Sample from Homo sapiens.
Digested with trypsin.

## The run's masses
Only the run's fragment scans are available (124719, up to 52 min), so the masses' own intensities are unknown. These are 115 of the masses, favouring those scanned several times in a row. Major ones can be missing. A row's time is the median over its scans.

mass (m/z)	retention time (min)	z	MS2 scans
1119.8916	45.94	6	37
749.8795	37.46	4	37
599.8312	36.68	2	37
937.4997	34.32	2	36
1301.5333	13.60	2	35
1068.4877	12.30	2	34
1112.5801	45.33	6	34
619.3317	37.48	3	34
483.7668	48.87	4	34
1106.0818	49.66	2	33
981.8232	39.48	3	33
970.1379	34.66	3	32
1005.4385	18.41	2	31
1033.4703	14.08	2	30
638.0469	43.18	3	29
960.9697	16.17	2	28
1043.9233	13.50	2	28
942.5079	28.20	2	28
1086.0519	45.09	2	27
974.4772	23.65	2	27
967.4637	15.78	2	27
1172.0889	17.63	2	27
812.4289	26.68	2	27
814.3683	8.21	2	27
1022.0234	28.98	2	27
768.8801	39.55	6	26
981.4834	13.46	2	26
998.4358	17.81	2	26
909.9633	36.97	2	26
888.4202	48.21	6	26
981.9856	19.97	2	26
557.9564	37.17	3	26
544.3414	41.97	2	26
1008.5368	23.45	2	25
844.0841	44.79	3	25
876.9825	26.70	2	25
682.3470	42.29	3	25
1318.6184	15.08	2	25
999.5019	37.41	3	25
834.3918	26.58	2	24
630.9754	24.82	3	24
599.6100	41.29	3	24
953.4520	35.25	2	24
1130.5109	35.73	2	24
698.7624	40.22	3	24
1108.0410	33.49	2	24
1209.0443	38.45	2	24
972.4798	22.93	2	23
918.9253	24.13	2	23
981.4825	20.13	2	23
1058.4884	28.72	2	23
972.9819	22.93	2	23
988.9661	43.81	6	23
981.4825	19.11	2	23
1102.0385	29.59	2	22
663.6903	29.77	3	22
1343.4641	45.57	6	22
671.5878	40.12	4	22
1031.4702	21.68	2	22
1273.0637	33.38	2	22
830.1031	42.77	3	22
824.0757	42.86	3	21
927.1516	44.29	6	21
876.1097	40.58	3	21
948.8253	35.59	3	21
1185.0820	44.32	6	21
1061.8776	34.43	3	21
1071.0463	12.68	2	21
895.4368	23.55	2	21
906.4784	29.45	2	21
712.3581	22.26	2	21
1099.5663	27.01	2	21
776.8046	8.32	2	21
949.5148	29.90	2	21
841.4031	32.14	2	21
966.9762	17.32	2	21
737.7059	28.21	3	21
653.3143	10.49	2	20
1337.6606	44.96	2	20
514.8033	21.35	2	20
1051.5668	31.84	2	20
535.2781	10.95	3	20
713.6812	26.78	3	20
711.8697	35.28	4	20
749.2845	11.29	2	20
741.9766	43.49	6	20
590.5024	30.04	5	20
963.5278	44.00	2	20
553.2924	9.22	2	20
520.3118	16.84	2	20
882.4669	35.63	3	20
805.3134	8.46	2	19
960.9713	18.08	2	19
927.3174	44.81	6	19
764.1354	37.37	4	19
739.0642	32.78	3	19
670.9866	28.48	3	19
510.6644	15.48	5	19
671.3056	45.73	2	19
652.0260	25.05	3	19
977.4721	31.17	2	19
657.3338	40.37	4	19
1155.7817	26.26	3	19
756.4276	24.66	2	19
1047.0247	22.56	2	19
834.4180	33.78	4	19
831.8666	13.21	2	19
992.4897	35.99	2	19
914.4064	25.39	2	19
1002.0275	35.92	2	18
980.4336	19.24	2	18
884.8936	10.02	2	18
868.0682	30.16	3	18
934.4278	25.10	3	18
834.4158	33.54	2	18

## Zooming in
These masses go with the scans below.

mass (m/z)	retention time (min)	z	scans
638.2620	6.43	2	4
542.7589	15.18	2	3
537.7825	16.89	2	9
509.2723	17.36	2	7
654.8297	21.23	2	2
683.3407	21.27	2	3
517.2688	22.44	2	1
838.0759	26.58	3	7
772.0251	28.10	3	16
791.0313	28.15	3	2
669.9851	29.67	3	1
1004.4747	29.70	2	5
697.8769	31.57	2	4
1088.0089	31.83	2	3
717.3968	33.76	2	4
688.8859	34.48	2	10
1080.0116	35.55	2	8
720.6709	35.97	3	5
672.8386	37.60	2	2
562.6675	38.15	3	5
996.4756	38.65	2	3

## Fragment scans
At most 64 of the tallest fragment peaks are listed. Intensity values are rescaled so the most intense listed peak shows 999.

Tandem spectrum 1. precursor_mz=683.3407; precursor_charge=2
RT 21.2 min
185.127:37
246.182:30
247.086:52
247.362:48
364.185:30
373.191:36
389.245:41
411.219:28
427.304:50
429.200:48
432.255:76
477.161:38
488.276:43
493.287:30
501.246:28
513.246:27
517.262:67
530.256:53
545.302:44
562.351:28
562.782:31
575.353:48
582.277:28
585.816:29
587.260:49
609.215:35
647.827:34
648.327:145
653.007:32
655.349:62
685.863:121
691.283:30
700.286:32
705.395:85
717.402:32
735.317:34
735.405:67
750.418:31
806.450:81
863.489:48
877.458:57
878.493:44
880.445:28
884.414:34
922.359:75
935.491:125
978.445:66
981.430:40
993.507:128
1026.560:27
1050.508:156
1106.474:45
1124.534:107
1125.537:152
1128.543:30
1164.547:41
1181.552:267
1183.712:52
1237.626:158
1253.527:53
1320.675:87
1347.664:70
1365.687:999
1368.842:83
Leading candidate: ALMDETMK[Carbamidomethyl]ELK
Match probability: 45%
Also possible: ALMDETM[Carbamidomethyl]KELK (confidence 25%)
The doubt is over which residue is modified.
Annotated peaks under the best match: 185.127 (b2), 389.245 (y3), 582.277 (y9-H2O²⁺), 647.827 (y10²⁺), 705.395 (y5), 806.450 (y6), 935.491 (y7), 1050.508 (y8), 1106.474 (b9), 1164.547 (y9-NH3), 1181.552 (y9)

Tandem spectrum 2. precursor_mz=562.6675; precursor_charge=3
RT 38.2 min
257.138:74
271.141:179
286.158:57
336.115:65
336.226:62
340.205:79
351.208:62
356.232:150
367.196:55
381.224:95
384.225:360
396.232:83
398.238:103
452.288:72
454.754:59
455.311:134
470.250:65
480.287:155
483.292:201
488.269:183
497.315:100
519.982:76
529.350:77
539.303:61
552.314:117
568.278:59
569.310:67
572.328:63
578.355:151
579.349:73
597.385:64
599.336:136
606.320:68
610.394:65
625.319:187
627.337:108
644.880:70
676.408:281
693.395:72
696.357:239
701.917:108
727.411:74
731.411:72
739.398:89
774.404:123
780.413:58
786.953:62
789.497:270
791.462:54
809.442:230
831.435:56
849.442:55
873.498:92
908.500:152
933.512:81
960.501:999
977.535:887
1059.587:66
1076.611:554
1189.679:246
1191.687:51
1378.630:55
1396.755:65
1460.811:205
Leading candidate: no confident match

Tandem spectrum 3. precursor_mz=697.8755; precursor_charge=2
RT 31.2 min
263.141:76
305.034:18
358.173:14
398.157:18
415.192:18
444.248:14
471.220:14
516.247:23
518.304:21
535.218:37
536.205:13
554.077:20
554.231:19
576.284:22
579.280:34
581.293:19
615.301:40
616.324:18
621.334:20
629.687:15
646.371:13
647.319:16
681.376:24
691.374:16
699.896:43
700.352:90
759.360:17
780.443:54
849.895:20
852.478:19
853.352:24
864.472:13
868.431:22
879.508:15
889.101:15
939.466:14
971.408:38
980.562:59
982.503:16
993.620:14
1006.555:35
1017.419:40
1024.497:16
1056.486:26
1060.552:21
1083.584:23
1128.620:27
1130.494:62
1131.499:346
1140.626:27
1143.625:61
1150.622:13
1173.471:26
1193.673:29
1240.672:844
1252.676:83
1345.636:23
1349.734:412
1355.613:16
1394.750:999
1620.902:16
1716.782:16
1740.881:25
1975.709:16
Leading candidate: [Carbamidomethyl]-PPYTVVYFPVR
Match probability: 90%
Annotated peaks: 415.192 (b3), 516.247 (b4), 518.304 (y4), 681.376 (y5), 780.443 (y6), 879.508 (y7), 980.562 (y8), 1024.497 (b8), 1143.625 (y9), 1240.672 (y10), 1394.750 (precursor)

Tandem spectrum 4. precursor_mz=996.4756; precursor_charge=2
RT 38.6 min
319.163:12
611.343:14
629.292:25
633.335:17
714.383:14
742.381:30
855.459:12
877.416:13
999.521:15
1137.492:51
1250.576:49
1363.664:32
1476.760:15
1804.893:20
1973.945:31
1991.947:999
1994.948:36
Leading candidate: MGPTELLIEMEDWKGDK
Match probability: 90%
Annotated peaks: 319.163 (y3), 629.292 (b6), 633.335 (y5), 714.383 (a7), 742.381 (b7), 855.459 (b8), 877.416 (y7), 1137.492 (y9), 1250.576 (y10), 1363.664 (y11), 1476.760 (y12), 1991.947 (precursor)

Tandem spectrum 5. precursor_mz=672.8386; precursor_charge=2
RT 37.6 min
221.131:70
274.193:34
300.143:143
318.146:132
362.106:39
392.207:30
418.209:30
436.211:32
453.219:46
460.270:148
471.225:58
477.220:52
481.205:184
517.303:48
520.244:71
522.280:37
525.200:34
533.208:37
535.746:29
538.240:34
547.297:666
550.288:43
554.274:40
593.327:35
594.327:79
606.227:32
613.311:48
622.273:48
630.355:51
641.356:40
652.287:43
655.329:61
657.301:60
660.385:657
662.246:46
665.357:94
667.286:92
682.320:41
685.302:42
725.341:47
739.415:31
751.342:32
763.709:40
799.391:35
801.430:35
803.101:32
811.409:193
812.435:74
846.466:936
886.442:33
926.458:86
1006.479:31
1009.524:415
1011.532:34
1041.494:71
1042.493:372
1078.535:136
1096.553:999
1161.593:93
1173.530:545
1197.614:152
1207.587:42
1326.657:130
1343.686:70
Leading candidate: FTSYWISWVR
Match probability: 99%
Annotated peaks: 221.131 (a2), 318.146 (b3-H2O), 460.270 (y3), 481.205 (b4-H2O), 547.297 (y4), 657.301 (a5), 660.385 (y5), 667.286 (b5-H2O), 685.302 (b5), 846.466 (y6), 1009.524 (y7), 1078.535 (y8-H2O), 1096.553 (y8), 1197.614 (y9)

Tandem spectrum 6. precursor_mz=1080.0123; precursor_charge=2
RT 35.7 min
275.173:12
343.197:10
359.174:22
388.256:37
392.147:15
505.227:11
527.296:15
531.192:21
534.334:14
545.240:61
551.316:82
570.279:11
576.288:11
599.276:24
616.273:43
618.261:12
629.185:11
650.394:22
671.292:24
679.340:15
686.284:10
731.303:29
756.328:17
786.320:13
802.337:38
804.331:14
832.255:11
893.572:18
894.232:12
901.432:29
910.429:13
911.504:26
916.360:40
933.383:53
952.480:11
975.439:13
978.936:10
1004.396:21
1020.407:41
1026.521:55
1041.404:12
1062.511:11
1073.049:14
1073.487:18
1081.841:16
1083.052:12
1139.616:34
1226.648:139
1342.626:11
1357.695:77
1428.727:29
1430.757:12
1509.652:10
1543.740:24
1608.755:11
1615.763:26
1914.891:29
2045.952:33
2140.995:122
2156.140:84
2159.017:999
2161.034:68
Leading candidate: IMNGEADAMSLDGGFVYIAGK
Match probability: 99%
Annotated peaks: 275.173 (y3), 359.174 (b3), 388.256 (y4), 545.240 (b5), 551.316 (y5), 616.273 (b6), 650.394 (y6), 679.340 (y13²⁺), 731.303 (b7), 802.337 (b8), 911.504 (y9), 916.360 (b9-NH3), 933.383 (b9), 1020.407 (b10), 1026.521 (y10), 1139.616 (y11), 1226.648 (y12), 1357.695 (y13), 1428.727 (y14), 1509.652 (b15), 1543.740 (y15), 1914.891 (y19), 2045.952 (y20), 2159.017 (precursor)

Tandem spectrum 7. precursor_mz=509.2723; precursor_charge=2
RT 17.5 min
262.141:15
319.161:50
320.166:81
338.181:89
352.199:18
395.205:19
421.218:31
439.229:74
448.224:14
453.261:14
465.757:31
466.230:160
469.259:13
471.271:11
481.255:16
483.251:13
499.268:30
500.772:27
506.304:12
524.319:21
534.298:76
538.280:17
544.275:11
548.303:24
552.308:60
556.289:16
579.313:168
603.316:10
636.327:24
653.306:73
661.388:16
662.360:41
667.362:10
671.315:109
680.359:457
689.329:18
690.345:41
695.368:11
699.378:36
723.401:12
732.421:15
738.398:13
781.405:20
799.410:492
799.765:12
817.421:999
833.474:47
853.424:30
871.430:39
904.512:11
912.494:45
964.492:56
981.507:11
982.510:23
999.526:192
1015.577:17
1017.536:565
Leading candidate: SLHTLFGDK
Match probability: 99%
Annotated peaks: 262.141 (y2), 319.161 (y3), 320.166 (b3-H2O), 338.181 (b3), 352.199 (internal LHT), 421.218 (b4-H2O), 439.229 (b4), 448.224 (y4-H2O), 465.757 (y8²⁺), 466.230 (y4), 499.268 (internal HTLF), 524.319 (a5), 534.298 (b5-H2O), 552.308 (b5), 579.313 (y5), 662.360 (y6-H2O), 680.359 (y6), 699.378 (b6), 738.398 (b7-H2O), 799.410 (y7-H2O), 817.421 (y7), 853.424 (b8-H2O), 871.430 (b8), 912.494 (y8-H2O), 1017.536 (precursor)

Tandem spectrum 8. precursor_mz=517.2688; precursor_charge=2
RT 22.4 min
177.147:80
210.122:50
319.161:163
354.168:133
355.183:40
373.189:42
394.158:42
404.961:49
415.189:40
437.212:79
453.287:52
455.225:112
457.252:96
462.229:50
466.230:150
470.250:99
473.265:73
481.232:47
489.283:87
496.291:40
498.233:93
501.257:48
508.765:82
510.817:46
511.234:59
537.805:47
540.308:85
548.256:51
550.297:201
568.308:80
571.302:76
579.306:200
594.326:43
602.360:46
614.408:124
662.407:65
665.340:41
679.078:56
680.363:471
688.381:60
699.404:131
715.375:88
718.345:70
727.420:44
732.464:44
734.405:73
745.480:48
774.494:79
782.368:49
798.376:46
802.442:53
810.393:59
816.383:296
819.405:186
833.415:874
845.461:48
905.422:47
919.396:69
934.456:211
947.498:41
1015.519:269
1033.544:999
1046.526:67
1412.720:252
Relative to scan 7, this peptide measures about 15.99 Da heavier. Recurring here: scan 7's y3, y4 and y6. Moved by the same mass: scan 7's b4 to 455.225, b5 to 568.308, b6 to 715.375, y7 to 833.415.
Leading candidate: SLH[Oxidation]TLFGDK
Match probability: 90%
Annotated peaks: 319.161 (y3), 437.212 (b4-H2O), 455.225 (b4), 466.230 (y4), 550.297 (b5-H2O), 568.308 (b5), 680.363 (y6), 715.375 (b6), 816.383 (y7-NH3), 833.415 (y7)

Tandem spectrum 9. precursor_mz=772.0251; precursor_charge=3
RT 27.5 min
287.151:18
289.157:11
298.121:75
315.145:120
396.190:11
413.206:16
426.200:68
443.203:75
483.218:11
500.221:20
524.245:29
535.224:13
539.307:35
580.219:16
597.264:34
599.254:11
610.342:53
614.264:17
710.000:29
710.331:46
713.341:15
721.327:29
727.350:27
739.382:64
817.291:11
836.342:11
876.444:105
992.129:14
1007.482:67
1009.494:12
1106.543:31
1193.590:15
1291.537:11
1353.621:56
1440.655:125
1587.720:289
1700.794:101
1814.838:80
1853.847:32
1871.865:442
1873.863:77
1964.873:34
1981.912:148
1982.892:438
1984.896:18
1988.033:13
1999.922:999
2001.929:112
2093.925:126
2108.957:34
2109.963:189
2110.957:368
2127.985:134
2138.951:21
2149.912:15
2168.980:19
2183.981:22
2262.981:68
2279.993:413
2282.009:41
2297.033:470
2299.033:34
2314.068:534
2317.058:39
Leading candidate: WQQGNIFSC[Carbamidomethyl]SVMHEALHNR
Match probability: 99%
Annotated peaks: 287.151 (a2), 289.157 (y2), 298.121 (b2-NH3), 315.145 (b2), 443.203 (b3), 500.221 (b4), 539.307 (y4), 610.342 (y5), 614.264 (b5), 710.000 (y18³⁺), 710.331 (b6-NH3), 727.350 (b6), 739.382 (y6), 876.444 (y7), 1007.482 (y8), 1106.543 (y9), 1193.590 (y10), 1353.621 (y11), 1440.655 (y12), 1587.720 (y13), 1700.794 (y14), 1814.838 (y15), 1853.847 (y16-H2O), 1871.865 (y16), 1981.912 (y17-H2O), 1982.892 (y17-NH3), 1999.922 (y17), 2109.963 (y18-H2O), 2110.957 (y18-NH3), 2127.985 (y18), 2314.068 (precursor)

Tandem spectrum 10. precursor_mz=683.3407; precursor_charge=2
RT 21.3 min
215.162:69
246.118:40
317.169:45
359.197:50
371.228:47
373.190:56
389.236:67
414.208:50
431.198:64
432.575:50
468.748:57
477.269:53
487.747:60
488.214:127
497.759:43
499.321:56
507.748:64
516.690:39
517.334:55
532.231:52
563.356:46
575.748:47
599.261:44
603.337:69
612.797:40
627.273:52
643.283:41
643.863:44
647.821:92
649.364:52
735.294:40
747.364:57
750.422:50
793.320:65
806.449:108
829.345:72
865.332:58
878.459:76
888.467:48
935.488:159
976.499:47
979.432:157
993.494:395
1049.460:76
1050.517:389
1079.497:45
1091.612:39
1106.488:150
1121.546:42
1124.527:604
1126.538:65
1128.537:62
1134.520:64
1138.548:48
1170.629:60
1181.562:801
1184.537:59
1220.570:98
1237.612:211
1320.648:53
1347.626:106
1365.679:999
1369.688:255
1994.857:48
Leading candidate: [Carbamidomethyl]-ALMDETMKELK
Match probability: 55%
Also possible: ALMDETM[Carbamidomethyl]KELK (confidence 10%); ALM[Carbamidomethyl]DETMKELK (confidence 10%)
The doubt is over which residue is modified.
Annotated peaks under the best match: 371.228 (y3-H2O), 373.190 (b3), 389.236 (y3), 488.214 (b4), 499.321 (y4-H2O), 517.334 (y4), 878.459 (y7), 993.494 (y8), 1106.488 (b9), 1124.527 (y9), 1220.570 (y10-NH3), 1237.612 (y10), 1365.679 (precursor)

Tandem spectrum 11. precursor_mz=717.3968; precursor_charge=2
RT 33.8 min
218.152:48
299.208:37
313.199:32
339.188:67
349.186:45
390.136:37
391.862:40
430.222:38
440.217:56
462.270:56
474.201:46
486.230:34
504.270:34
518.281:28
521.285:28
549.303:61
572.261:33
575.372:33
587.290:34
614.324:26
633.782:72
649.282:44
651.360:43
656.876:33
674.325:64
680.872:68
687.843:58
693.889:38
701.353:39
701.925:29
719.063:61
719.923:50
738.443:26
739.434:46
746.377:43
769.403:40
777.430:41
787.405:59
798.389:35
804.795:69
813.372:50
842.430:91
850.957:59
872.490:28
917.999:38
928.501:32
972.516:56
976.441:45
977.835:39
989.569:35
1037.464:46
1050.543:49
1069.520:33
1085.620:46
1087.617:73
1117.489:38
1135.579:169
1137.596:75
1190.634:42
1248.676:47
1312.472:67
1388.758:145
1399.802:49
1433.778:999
Leading candidate: K[Carbamidomethyl]LSFYYLIMAK
Match probability: 25%
Also possible: [Carbamidomethyl]-KLSFYYLIMAK (confidence 15%)
The doubt is over which residue is modified.
Annotated peaks under the best match: 218.152 (y2), 299.208 (b2), 349.186 (y3), 430.222 (b6²⁺), 462.270 (y4), 972.516 (b7), 1085.620 (b8), 1135.579 (y9), 1248.676 (y10), 1433.778 (precursor)

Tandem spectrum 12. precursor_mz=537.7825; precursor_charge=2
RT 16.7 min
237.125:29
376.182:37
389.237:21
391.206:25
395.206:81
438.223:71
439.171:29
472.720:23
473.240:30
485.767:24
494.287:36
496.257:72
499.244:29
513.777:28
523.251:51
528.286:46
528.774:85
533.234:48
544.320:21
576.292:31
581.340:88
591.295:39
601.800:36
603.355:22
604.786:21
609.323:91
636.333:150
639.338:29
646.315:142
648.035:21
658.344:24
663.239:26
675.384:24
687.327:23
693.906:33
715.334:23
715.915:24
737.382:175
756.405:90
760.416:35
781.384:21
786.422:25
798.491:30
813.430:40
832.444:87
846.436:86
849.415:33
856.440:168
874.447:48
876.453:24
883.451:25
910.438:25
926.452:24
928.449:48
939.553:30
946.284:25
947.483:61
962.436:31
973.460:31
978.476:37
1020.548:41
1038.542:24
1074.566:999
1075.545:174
Against scan 7, this peptide measures about 57.02 Da heavier. Moved by the same mass: scan 7's b6 to 756.405 (b7 here), b8 to 928.449, y3 to 376.182, y4 to 523.251, y5 to 636.333.
Leading candidate: SLHTLFGD[Carbamidomethyl]K
Match probability: 70%
Annotated peaks: 376.182 (y3), 523.251 (y4), 528.774 (precursor-H2O²⁺), 636.333 (y5), 737.382 (y6), 756.405 (b7), 856.440 (y7-H2O), 874.447 (y7), 910.438 (b8-H2O), 928.449 (b8)

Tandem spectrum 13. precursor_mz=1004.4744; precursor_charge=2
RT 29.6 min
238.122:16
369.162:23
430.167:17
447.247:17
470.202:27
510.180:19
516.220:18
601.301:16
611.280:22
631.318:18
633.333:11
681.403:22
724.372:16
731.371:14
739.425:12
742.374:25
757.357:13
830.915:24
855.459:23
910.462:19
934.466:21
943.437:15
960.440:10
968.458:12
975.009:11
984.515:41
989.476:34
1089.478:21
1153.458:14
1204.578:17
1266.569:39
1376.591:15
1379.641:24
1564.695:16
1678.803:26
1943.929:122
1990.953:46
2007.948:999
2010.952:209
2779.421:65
Relative to scan 4, the neutral mass is about 16.00 Da heavier. Recurring here: scan 4's b7, b8 and y5. Shifted by that mass: that scan's y10 to 1266.569, y11 to 1379.641.
Leading candidate: MGPTELLIEM[Oxidation]EDWKGDK
Match probability: 90%
Annotated peaks: 369.162 (b4-H2O), 516.220 (b5), 611.280 (b6-H2O), 633.333 (y5), 724.372 (b7-H2O), 742.374 (b7), 855.459 (b8), 960.440 (y8-CH4SO), 984.515 (b9), 1089.478 (y9-CH4SO), 1266.569 (y10), 1379.641 (y11)

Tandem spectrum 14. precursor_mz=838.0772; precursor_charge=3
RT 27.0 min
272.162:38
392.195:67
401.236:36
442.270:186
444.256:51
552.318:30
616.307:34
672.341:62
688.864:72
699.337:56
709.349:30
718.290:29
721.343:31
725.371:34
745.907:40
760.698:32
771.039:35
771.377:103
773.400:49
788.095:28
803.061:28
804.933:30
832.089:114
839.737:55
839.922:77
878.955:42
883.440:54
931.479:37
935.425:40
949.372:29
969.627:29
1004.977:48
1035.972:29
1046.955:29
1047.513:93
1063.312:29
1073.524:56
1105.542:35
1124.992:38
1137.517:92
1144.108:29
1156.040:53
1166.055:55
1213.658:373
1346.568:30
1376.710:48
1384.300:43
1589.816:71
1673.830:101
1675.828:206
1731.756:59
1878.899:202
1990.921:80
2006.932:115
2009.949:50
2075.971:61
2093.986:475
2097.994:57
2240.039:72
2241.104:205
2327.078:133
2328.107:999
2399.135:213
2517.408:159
Leading candidate: IASFSQNC[Carbamidomethyl]DIYPGKDFVQPPTK
Match probability: 90%
Annotated peaks: 272.162 (b3), 442.270 (y4), 552.318 (y5-H2O), 616.307 (b6-H2O), 688.864 (y12²⁺), 832.089 (precursor-H2O³⁺), 931.479 (y8), 1035.972 (b18²⁺), 1047.513 (y18²⁺), 1156.040 (y20-NH3²⁺), 1213.658 (y11), 1376.710 (y12), 1878.899 (y16), 2006.932 (y17), 2075.971 (y18-H2O), 2093.986 (y18), 2241.104 (y19), 2328.107 (y20), 2399.135 (y21)

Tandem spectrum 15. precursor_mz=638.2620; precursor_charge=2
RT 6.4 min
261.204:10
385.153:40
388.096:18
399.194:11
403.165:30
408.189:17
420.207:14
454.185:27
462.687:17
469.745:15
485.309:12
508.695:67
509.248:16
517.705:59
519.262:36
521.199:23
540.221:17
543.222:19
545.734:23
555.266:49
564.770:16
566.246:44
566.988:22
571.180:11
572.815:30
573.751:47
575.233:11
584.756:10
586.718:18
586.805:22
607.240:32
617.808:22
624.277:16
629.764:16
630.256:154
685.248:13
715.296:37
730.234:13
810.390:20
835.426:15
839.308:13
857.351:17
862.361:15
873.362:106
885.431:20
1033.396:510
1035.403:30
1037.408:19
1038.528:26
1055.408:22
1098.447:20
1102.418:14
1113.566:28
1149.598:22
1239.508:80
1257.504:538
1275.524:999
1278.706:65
Leading candidate: ELC[Carbamidomethyl]SAC[Carbamidomethyl]HNER
Match probability: 99%
Annotated peaks: 385.153 (b3-H2O), 403.165 (b3), 508.695 (y8-NH3²⁺), 543.222 (b5-H2O), 555.266 (y4), 573.751 (y9²⁺), 715.296 (y5), 873.362 (y7), 1033.396 (y8), 1275.524 (precursor)

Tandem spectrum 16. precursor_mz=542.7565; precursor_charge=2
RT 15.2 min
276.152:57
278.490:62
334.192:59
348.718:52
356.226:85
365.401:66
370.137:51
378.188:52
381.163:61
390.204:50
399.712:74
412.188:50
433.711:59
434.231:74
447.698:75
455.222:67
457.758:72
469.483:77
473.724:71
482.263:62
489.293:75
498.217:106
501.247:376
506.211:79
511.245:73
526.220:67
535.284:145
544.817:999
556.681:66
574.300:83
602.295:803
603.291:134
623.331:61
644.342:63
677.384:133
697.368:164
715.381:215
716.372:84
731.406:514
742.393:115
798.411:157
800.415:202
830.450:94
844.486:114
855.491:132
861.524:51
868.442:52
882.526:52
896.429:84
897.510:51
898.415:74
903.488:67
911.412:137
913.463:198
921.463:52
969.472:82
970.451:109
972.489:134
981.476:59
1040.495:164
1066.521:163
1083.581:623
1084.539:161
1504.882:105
Leading candidate: DGNT[Dehydrated]LTYYR
Match probability: 90%
Annotated peaks: 370.137 (b4), 399.712 (y6²⁺), 501.247 (y3), 602.295 (y4), 697.368 (y5-H2O), 715.381 (y5), 798.411 (y6)

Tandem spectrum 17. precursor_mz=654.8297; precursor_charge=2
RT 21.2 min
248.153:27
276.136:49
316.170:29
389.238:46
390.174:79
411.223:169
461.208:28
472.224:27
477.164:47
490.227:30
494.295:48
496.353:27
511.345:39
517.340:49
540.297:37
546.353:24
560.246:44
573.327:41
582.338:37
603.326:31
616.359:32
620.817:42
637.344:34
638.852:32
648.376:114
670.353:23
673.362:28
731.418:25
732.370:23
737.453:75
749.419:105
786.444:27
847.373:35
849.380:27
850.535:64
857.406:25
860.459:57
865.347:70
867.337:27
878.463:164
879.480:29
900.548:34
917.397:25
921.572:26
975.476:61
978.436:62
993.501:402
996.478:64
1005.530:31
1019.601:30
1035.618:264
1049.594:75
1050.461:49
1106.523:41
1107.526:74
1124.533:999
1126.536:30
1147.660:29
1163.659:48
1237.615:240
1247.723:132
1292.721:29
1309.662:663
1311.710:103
Leading candidate: ALMDETMKELK
Match probability: 99%
Annotated peaks: 316.170 (b3), 389.238 (y3), 477.164 (internal MDET), 517.340 (y4), 560.246 (b5), 648.376 (y5), 731.418 (y6-H2O), 749.419 (y6), 860.459 (y7-H2O), 878.463 (y7), 975.476 (y8-H2O), 993.501 (y8), 1106.523 (y9-H2O), 1107.526 (y9-NH3), 1124.533 (y9), 1237.615 (y10)

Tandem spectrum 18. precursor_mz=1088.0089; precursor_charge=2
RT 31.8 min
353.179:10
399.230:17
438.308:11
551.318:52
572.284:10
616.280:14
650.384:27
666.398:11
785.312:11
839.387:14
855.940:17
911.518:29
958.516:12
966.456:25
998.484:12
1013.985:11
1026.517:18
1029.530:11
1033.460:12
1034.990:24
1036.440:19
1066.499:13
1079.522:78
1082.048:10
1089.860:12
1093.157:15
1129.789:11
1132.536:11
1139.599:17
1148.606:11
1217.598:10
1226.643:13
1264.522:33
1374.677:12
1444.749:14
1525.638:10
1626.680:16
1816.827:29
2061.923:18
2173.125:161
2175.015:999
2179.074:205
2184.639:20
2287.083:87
Compared with scan 6, this peptide measures about 15.99 Da heavier. The peaks in common include scan 6's b6, y5, y6, y10, y11 and y12. Moved by the same mass: scan 6's b15 to 1525.638, y20 to 2061.923.
Leading candidate: IMNGEADAM[Oxidation]SLDGGFVYIAGK
Match probability: 90%
Annotated peaks: 551.318 (y5), 616.280 (b6), 650.384 (y6), 785.312 (b8-NH3), 1026.517 (y10), 1139.599 (y11), 1226.643 (y12), 1264.522 (b12), 1525.638 (b15), 1816.827 (y18), 2061.923 (y20), 2175.015 (precursor)

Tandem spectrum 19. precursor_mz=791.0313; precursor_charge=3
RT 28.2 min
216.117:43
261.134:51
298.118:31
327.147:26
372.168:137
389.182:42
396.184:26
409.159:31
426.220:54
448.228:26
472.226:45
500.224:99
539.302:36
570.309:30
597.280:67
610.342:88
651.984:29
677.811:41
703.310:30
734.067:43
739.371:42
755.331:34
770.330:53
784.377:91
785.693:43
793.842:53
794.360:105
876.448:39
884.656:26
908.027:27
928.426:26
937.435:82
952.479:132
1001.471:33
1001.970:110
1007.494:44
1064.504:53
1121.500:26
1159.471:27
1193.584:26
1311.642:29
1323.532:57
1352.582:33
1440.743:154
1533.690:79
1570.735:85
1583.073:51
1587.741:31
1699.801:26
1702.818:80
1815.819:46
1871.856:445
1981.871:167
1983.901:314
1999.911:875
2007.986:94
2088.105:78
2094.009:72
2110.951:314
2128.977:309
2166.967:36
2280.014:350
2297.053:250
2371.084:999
Against scan 9, this peptide measures about 57.02 Da heavier. The peaks in common include that scan's y5, y6, y7, y8, y10, y13, y16 and y17. Shifted by that mass: scan 9's b2 to 372.168, b3 to 500.224, b6 to 784.377.
Leading candidate: [Carbamidomethyl]-WQQGNIFSC[Carbamidomethyl]SVMHEALHNR
Match probability: 90%
Annotated peaks: 216.117 (a1), 372.168 (b2), 426.220 (y3), 472.226 (a3), 500.224 (b3), 539.302 (y4), 610.342 (y5), 739.371 (y6), 784.377 (b6), 794.360 (y13²⁺), 876.448 (y7), 1007.494 (y8), 1064.504 (y18²⁺), 1193.584 (y10), 1587.741 (y13), 1871.856 (y16), 1999.911 (y17), 2110.951 (y18-NH3), 2371.084 (precursor)

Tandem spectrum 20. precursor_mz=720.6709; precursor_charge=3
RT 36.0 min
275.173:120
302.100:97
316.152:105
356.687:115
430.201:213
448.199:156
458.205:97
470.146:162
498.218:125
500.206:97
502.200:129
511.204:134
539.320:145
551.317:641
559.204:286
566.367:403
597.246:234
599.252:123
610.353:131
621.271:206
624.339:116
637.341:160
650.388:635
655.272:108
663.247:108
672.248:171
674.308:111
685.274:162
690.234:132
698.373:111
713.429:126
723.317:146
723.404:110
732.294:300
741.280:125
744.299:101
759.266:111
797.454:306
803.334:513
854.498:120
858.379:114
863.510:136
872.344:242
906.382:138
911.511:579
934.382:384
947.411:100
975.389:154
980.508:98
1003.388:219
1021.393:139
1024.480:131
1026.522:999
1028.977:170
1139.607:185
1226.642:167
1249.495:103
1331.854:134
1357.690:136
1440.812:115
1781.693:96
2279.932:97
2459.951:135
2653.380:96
Against scan 6, this peptide measures about 0.98 Da heavier. Recurring here: scan 6's y3, y5, y6, y9, y10, y11, y12 and y13. Shifted by that mass: scan 6's b7 to 732.294, b8 to 803.334, b9 to 934.382, b10 to 1021.393.
Leading candidate: IMN[Deamidated]GEADAMSLDGGFVYIAGK
Match probability: 90%
Annotated peaks: 275.173 (y3), 302.100 (internal N[Deamidated]GE), 316.152 (internal SLD), 551.317 (y5), 599.252 (b6-H2O), 650.388 (y6), 732.294 (b7), 797.454 (y7), 803.334 (b8), 911.511 (y9), 934.382 (b9), 1003.388 (b10-H2O), 1021.393 (b10), 1026.522 (y10), 1139.607 (y11), 1226.642 (y12), 1249.495 (b12), 1357.690 (y13)

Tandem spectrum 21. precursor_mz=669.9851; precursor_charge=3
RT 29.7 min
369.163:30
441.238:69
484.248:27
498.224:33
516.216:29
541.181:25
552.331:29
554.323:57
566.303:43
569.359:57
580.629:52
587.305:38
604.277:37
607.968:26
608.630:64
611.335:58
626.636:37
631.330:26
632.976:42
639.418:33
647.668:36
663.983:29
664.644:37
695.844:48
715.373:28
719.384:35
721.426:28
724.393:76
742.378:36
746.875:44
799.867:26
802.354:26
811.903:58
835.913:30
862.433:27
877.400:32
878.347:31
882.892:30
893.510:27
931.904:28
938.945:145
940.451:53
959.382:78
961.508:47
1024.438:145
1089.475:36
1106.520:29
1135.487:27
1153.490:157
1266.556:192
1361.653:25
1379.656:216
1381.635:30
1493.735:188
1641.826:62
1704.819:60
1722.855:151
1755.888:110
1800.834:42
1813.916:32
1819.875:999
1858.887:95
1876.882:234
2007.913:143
Same neutral mass as scan 13, in a different charge state and at about the same time. The peaks in common include that scan's b5, b7, y10 and y11.
Leading candidate: MGPTELLIEM[Oxidation]EDWKGDK
Match probability: 99%
Annotated peaks: 369.163 (b4-H2O), 516.216 (b5), 663.983 (precursor-H2O³⁺), 742.378 (b7), 746.875 (y12²⁺), 877.400 (y7), 938.945 (y16²⁺), 1024.438 (y8), 1089.475 (y9-CH4SO), 1135.487 (y9-H2O), 1153.490 (y9), 1266.556 (y10), 1361.653 (y11-H2O), 1379.656 (y11), 1704.819 (y14-H2O), 1722.855 (y14), 1819.875 (y15), 1858.887 (y16-H2O), 1876.882 (y16)

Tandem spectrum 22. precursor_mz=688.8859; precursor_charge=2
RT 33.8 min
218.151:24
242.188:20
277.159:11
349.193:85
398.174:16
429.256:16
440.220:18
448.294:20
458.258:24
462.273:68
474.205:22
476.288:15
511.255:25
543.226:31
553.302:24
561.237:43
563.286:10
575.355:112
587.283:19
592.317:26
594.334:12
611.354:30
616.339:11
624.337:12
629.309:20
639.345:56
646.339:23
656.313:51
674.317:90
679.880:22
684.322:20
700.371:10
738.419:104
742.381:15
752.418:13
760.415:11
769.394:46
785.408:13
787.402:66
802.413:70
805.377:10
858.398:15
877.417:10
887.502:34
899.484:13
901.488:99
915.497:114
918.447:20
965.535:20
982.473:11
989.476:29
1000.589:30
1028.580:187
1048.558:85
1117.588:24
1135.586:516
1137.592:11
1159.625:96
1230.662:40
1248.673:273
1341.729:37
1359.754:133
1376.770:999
Leading candidate: KLSFYYLIMAK
Match probability: 99%
Annotated peaks: 218.151 (y2), 242.188 (b2), 349.193 (y3), 398.174 (internal SFY), 429.256 (internal LIMA), 440.220 (internal YYL), 448.294 (a4), 458.258 (b7²⁺), 462.273 (y4), 474.205 (internal FYY), 476.288 (b4), 511.255 (internal LSFY), 553.302 (internal YYLI), 561.237 (internal SFYY), 575.355 (y5), 611.354 (a5), 639.345 (b5), 679.880 (precursor-H2O²⁺), 738.419 (y6), 802.413 (b6), 887.502 (a7), 901.488 (y7), 915.497 (b7), 1000.589 (a8), 1028.580 (b8), 1048.558 (y8), 1117.588 (y9-H2O), 1135.586 (y9), 1159.625 (b9), 1230.662 (b10), 1248.673 (y10), 1376.770 (precursor)

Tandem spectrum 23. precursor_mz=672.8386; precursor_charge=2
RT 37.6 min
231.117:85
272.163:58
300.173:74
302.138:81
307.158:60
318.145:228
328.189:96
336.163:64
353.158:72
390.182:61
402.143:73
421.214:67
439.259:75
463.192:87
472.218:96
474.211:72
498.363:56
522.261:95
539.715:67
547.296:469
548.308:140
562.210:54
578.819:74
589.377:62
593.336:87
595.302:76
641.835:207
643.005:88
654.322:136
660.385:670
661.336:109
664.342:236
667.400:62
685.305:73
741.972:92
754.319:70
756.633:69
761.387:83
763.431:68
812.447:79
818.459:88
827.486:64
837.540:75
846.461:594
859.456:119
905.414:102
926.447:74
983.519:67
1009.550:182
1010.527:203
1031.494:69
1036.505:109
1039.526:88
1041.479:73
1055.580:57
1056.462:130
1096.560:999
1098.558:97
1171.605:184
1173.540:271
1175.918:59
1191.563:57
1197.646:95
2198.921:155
Same precursor as scan 5 and at about the same time. The peaks in common include scan 5's b5, y4, y5, y6 and y8.
Leading candidate: FTSYWISWVR
Match probability: 85%
Annotated peaks: 231.117 (b2-H2O), 318.145 (b3-H2O), 547.296 (y4), 660.385 (y5), 685.305 (b5), 846.461 (y6), 1096.560 (y8)

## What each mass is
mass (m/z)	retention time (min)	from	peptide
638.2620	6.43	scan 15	ELC[Carbamidomethyl]SAC[Carbamidomethyl]HNER
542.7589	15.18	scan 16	DGNT[Dehydrated]LTYYR
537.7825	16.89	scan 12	SLHTLFGD[Carbamidomethyl]K (uncertain)
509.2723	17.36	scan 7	SLHTLFGDK
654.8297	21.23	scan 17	ALMDETMKELK
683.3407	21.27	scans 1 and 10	[Carbamidomethyl]-ALMDETMKELK (uncertain)
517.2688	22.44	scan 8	SLH[Oxidation]TLFGDK
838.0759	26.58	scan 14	IASFSQNC[Carbamidomethyl]DIYPGKDFVQPPTK
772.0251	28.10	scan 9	WQQGNIFSC[Carbamidomethyl]SVMHEALHNR
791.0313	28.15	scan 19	[Carbamidomethyl]-WQQGNIFSC[Carbamidomethyl]SVMHEALHNR
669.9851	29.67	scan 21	MGPTELLIEM[Oxidation]EDWKGDK
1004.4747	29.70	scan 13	MGPTELLIEM[Oxidation]EDWKGDK
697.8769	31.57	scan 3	[Carbamidomethyl]-PPYTVVYFPVR
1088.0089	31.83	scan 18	IMNGEADAM[Oxidation]SLDGGFVYIAGK
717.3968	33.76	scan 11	K[Carbamidomethyl]LSFYYLIMAK (only a guess)
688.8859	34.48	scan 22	KLSFYYLIMAK
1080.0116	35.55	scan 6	IMNGEADAMSLDGGFVYIAGK
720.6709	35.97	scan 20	IMN[Deamidated]GEADAMSLDGGFVYIAGK
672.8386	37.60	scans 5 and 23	FTSYWISWVR
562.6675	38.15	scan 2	unknown
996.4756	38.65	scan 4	MGPTELLIEMEDWKGDK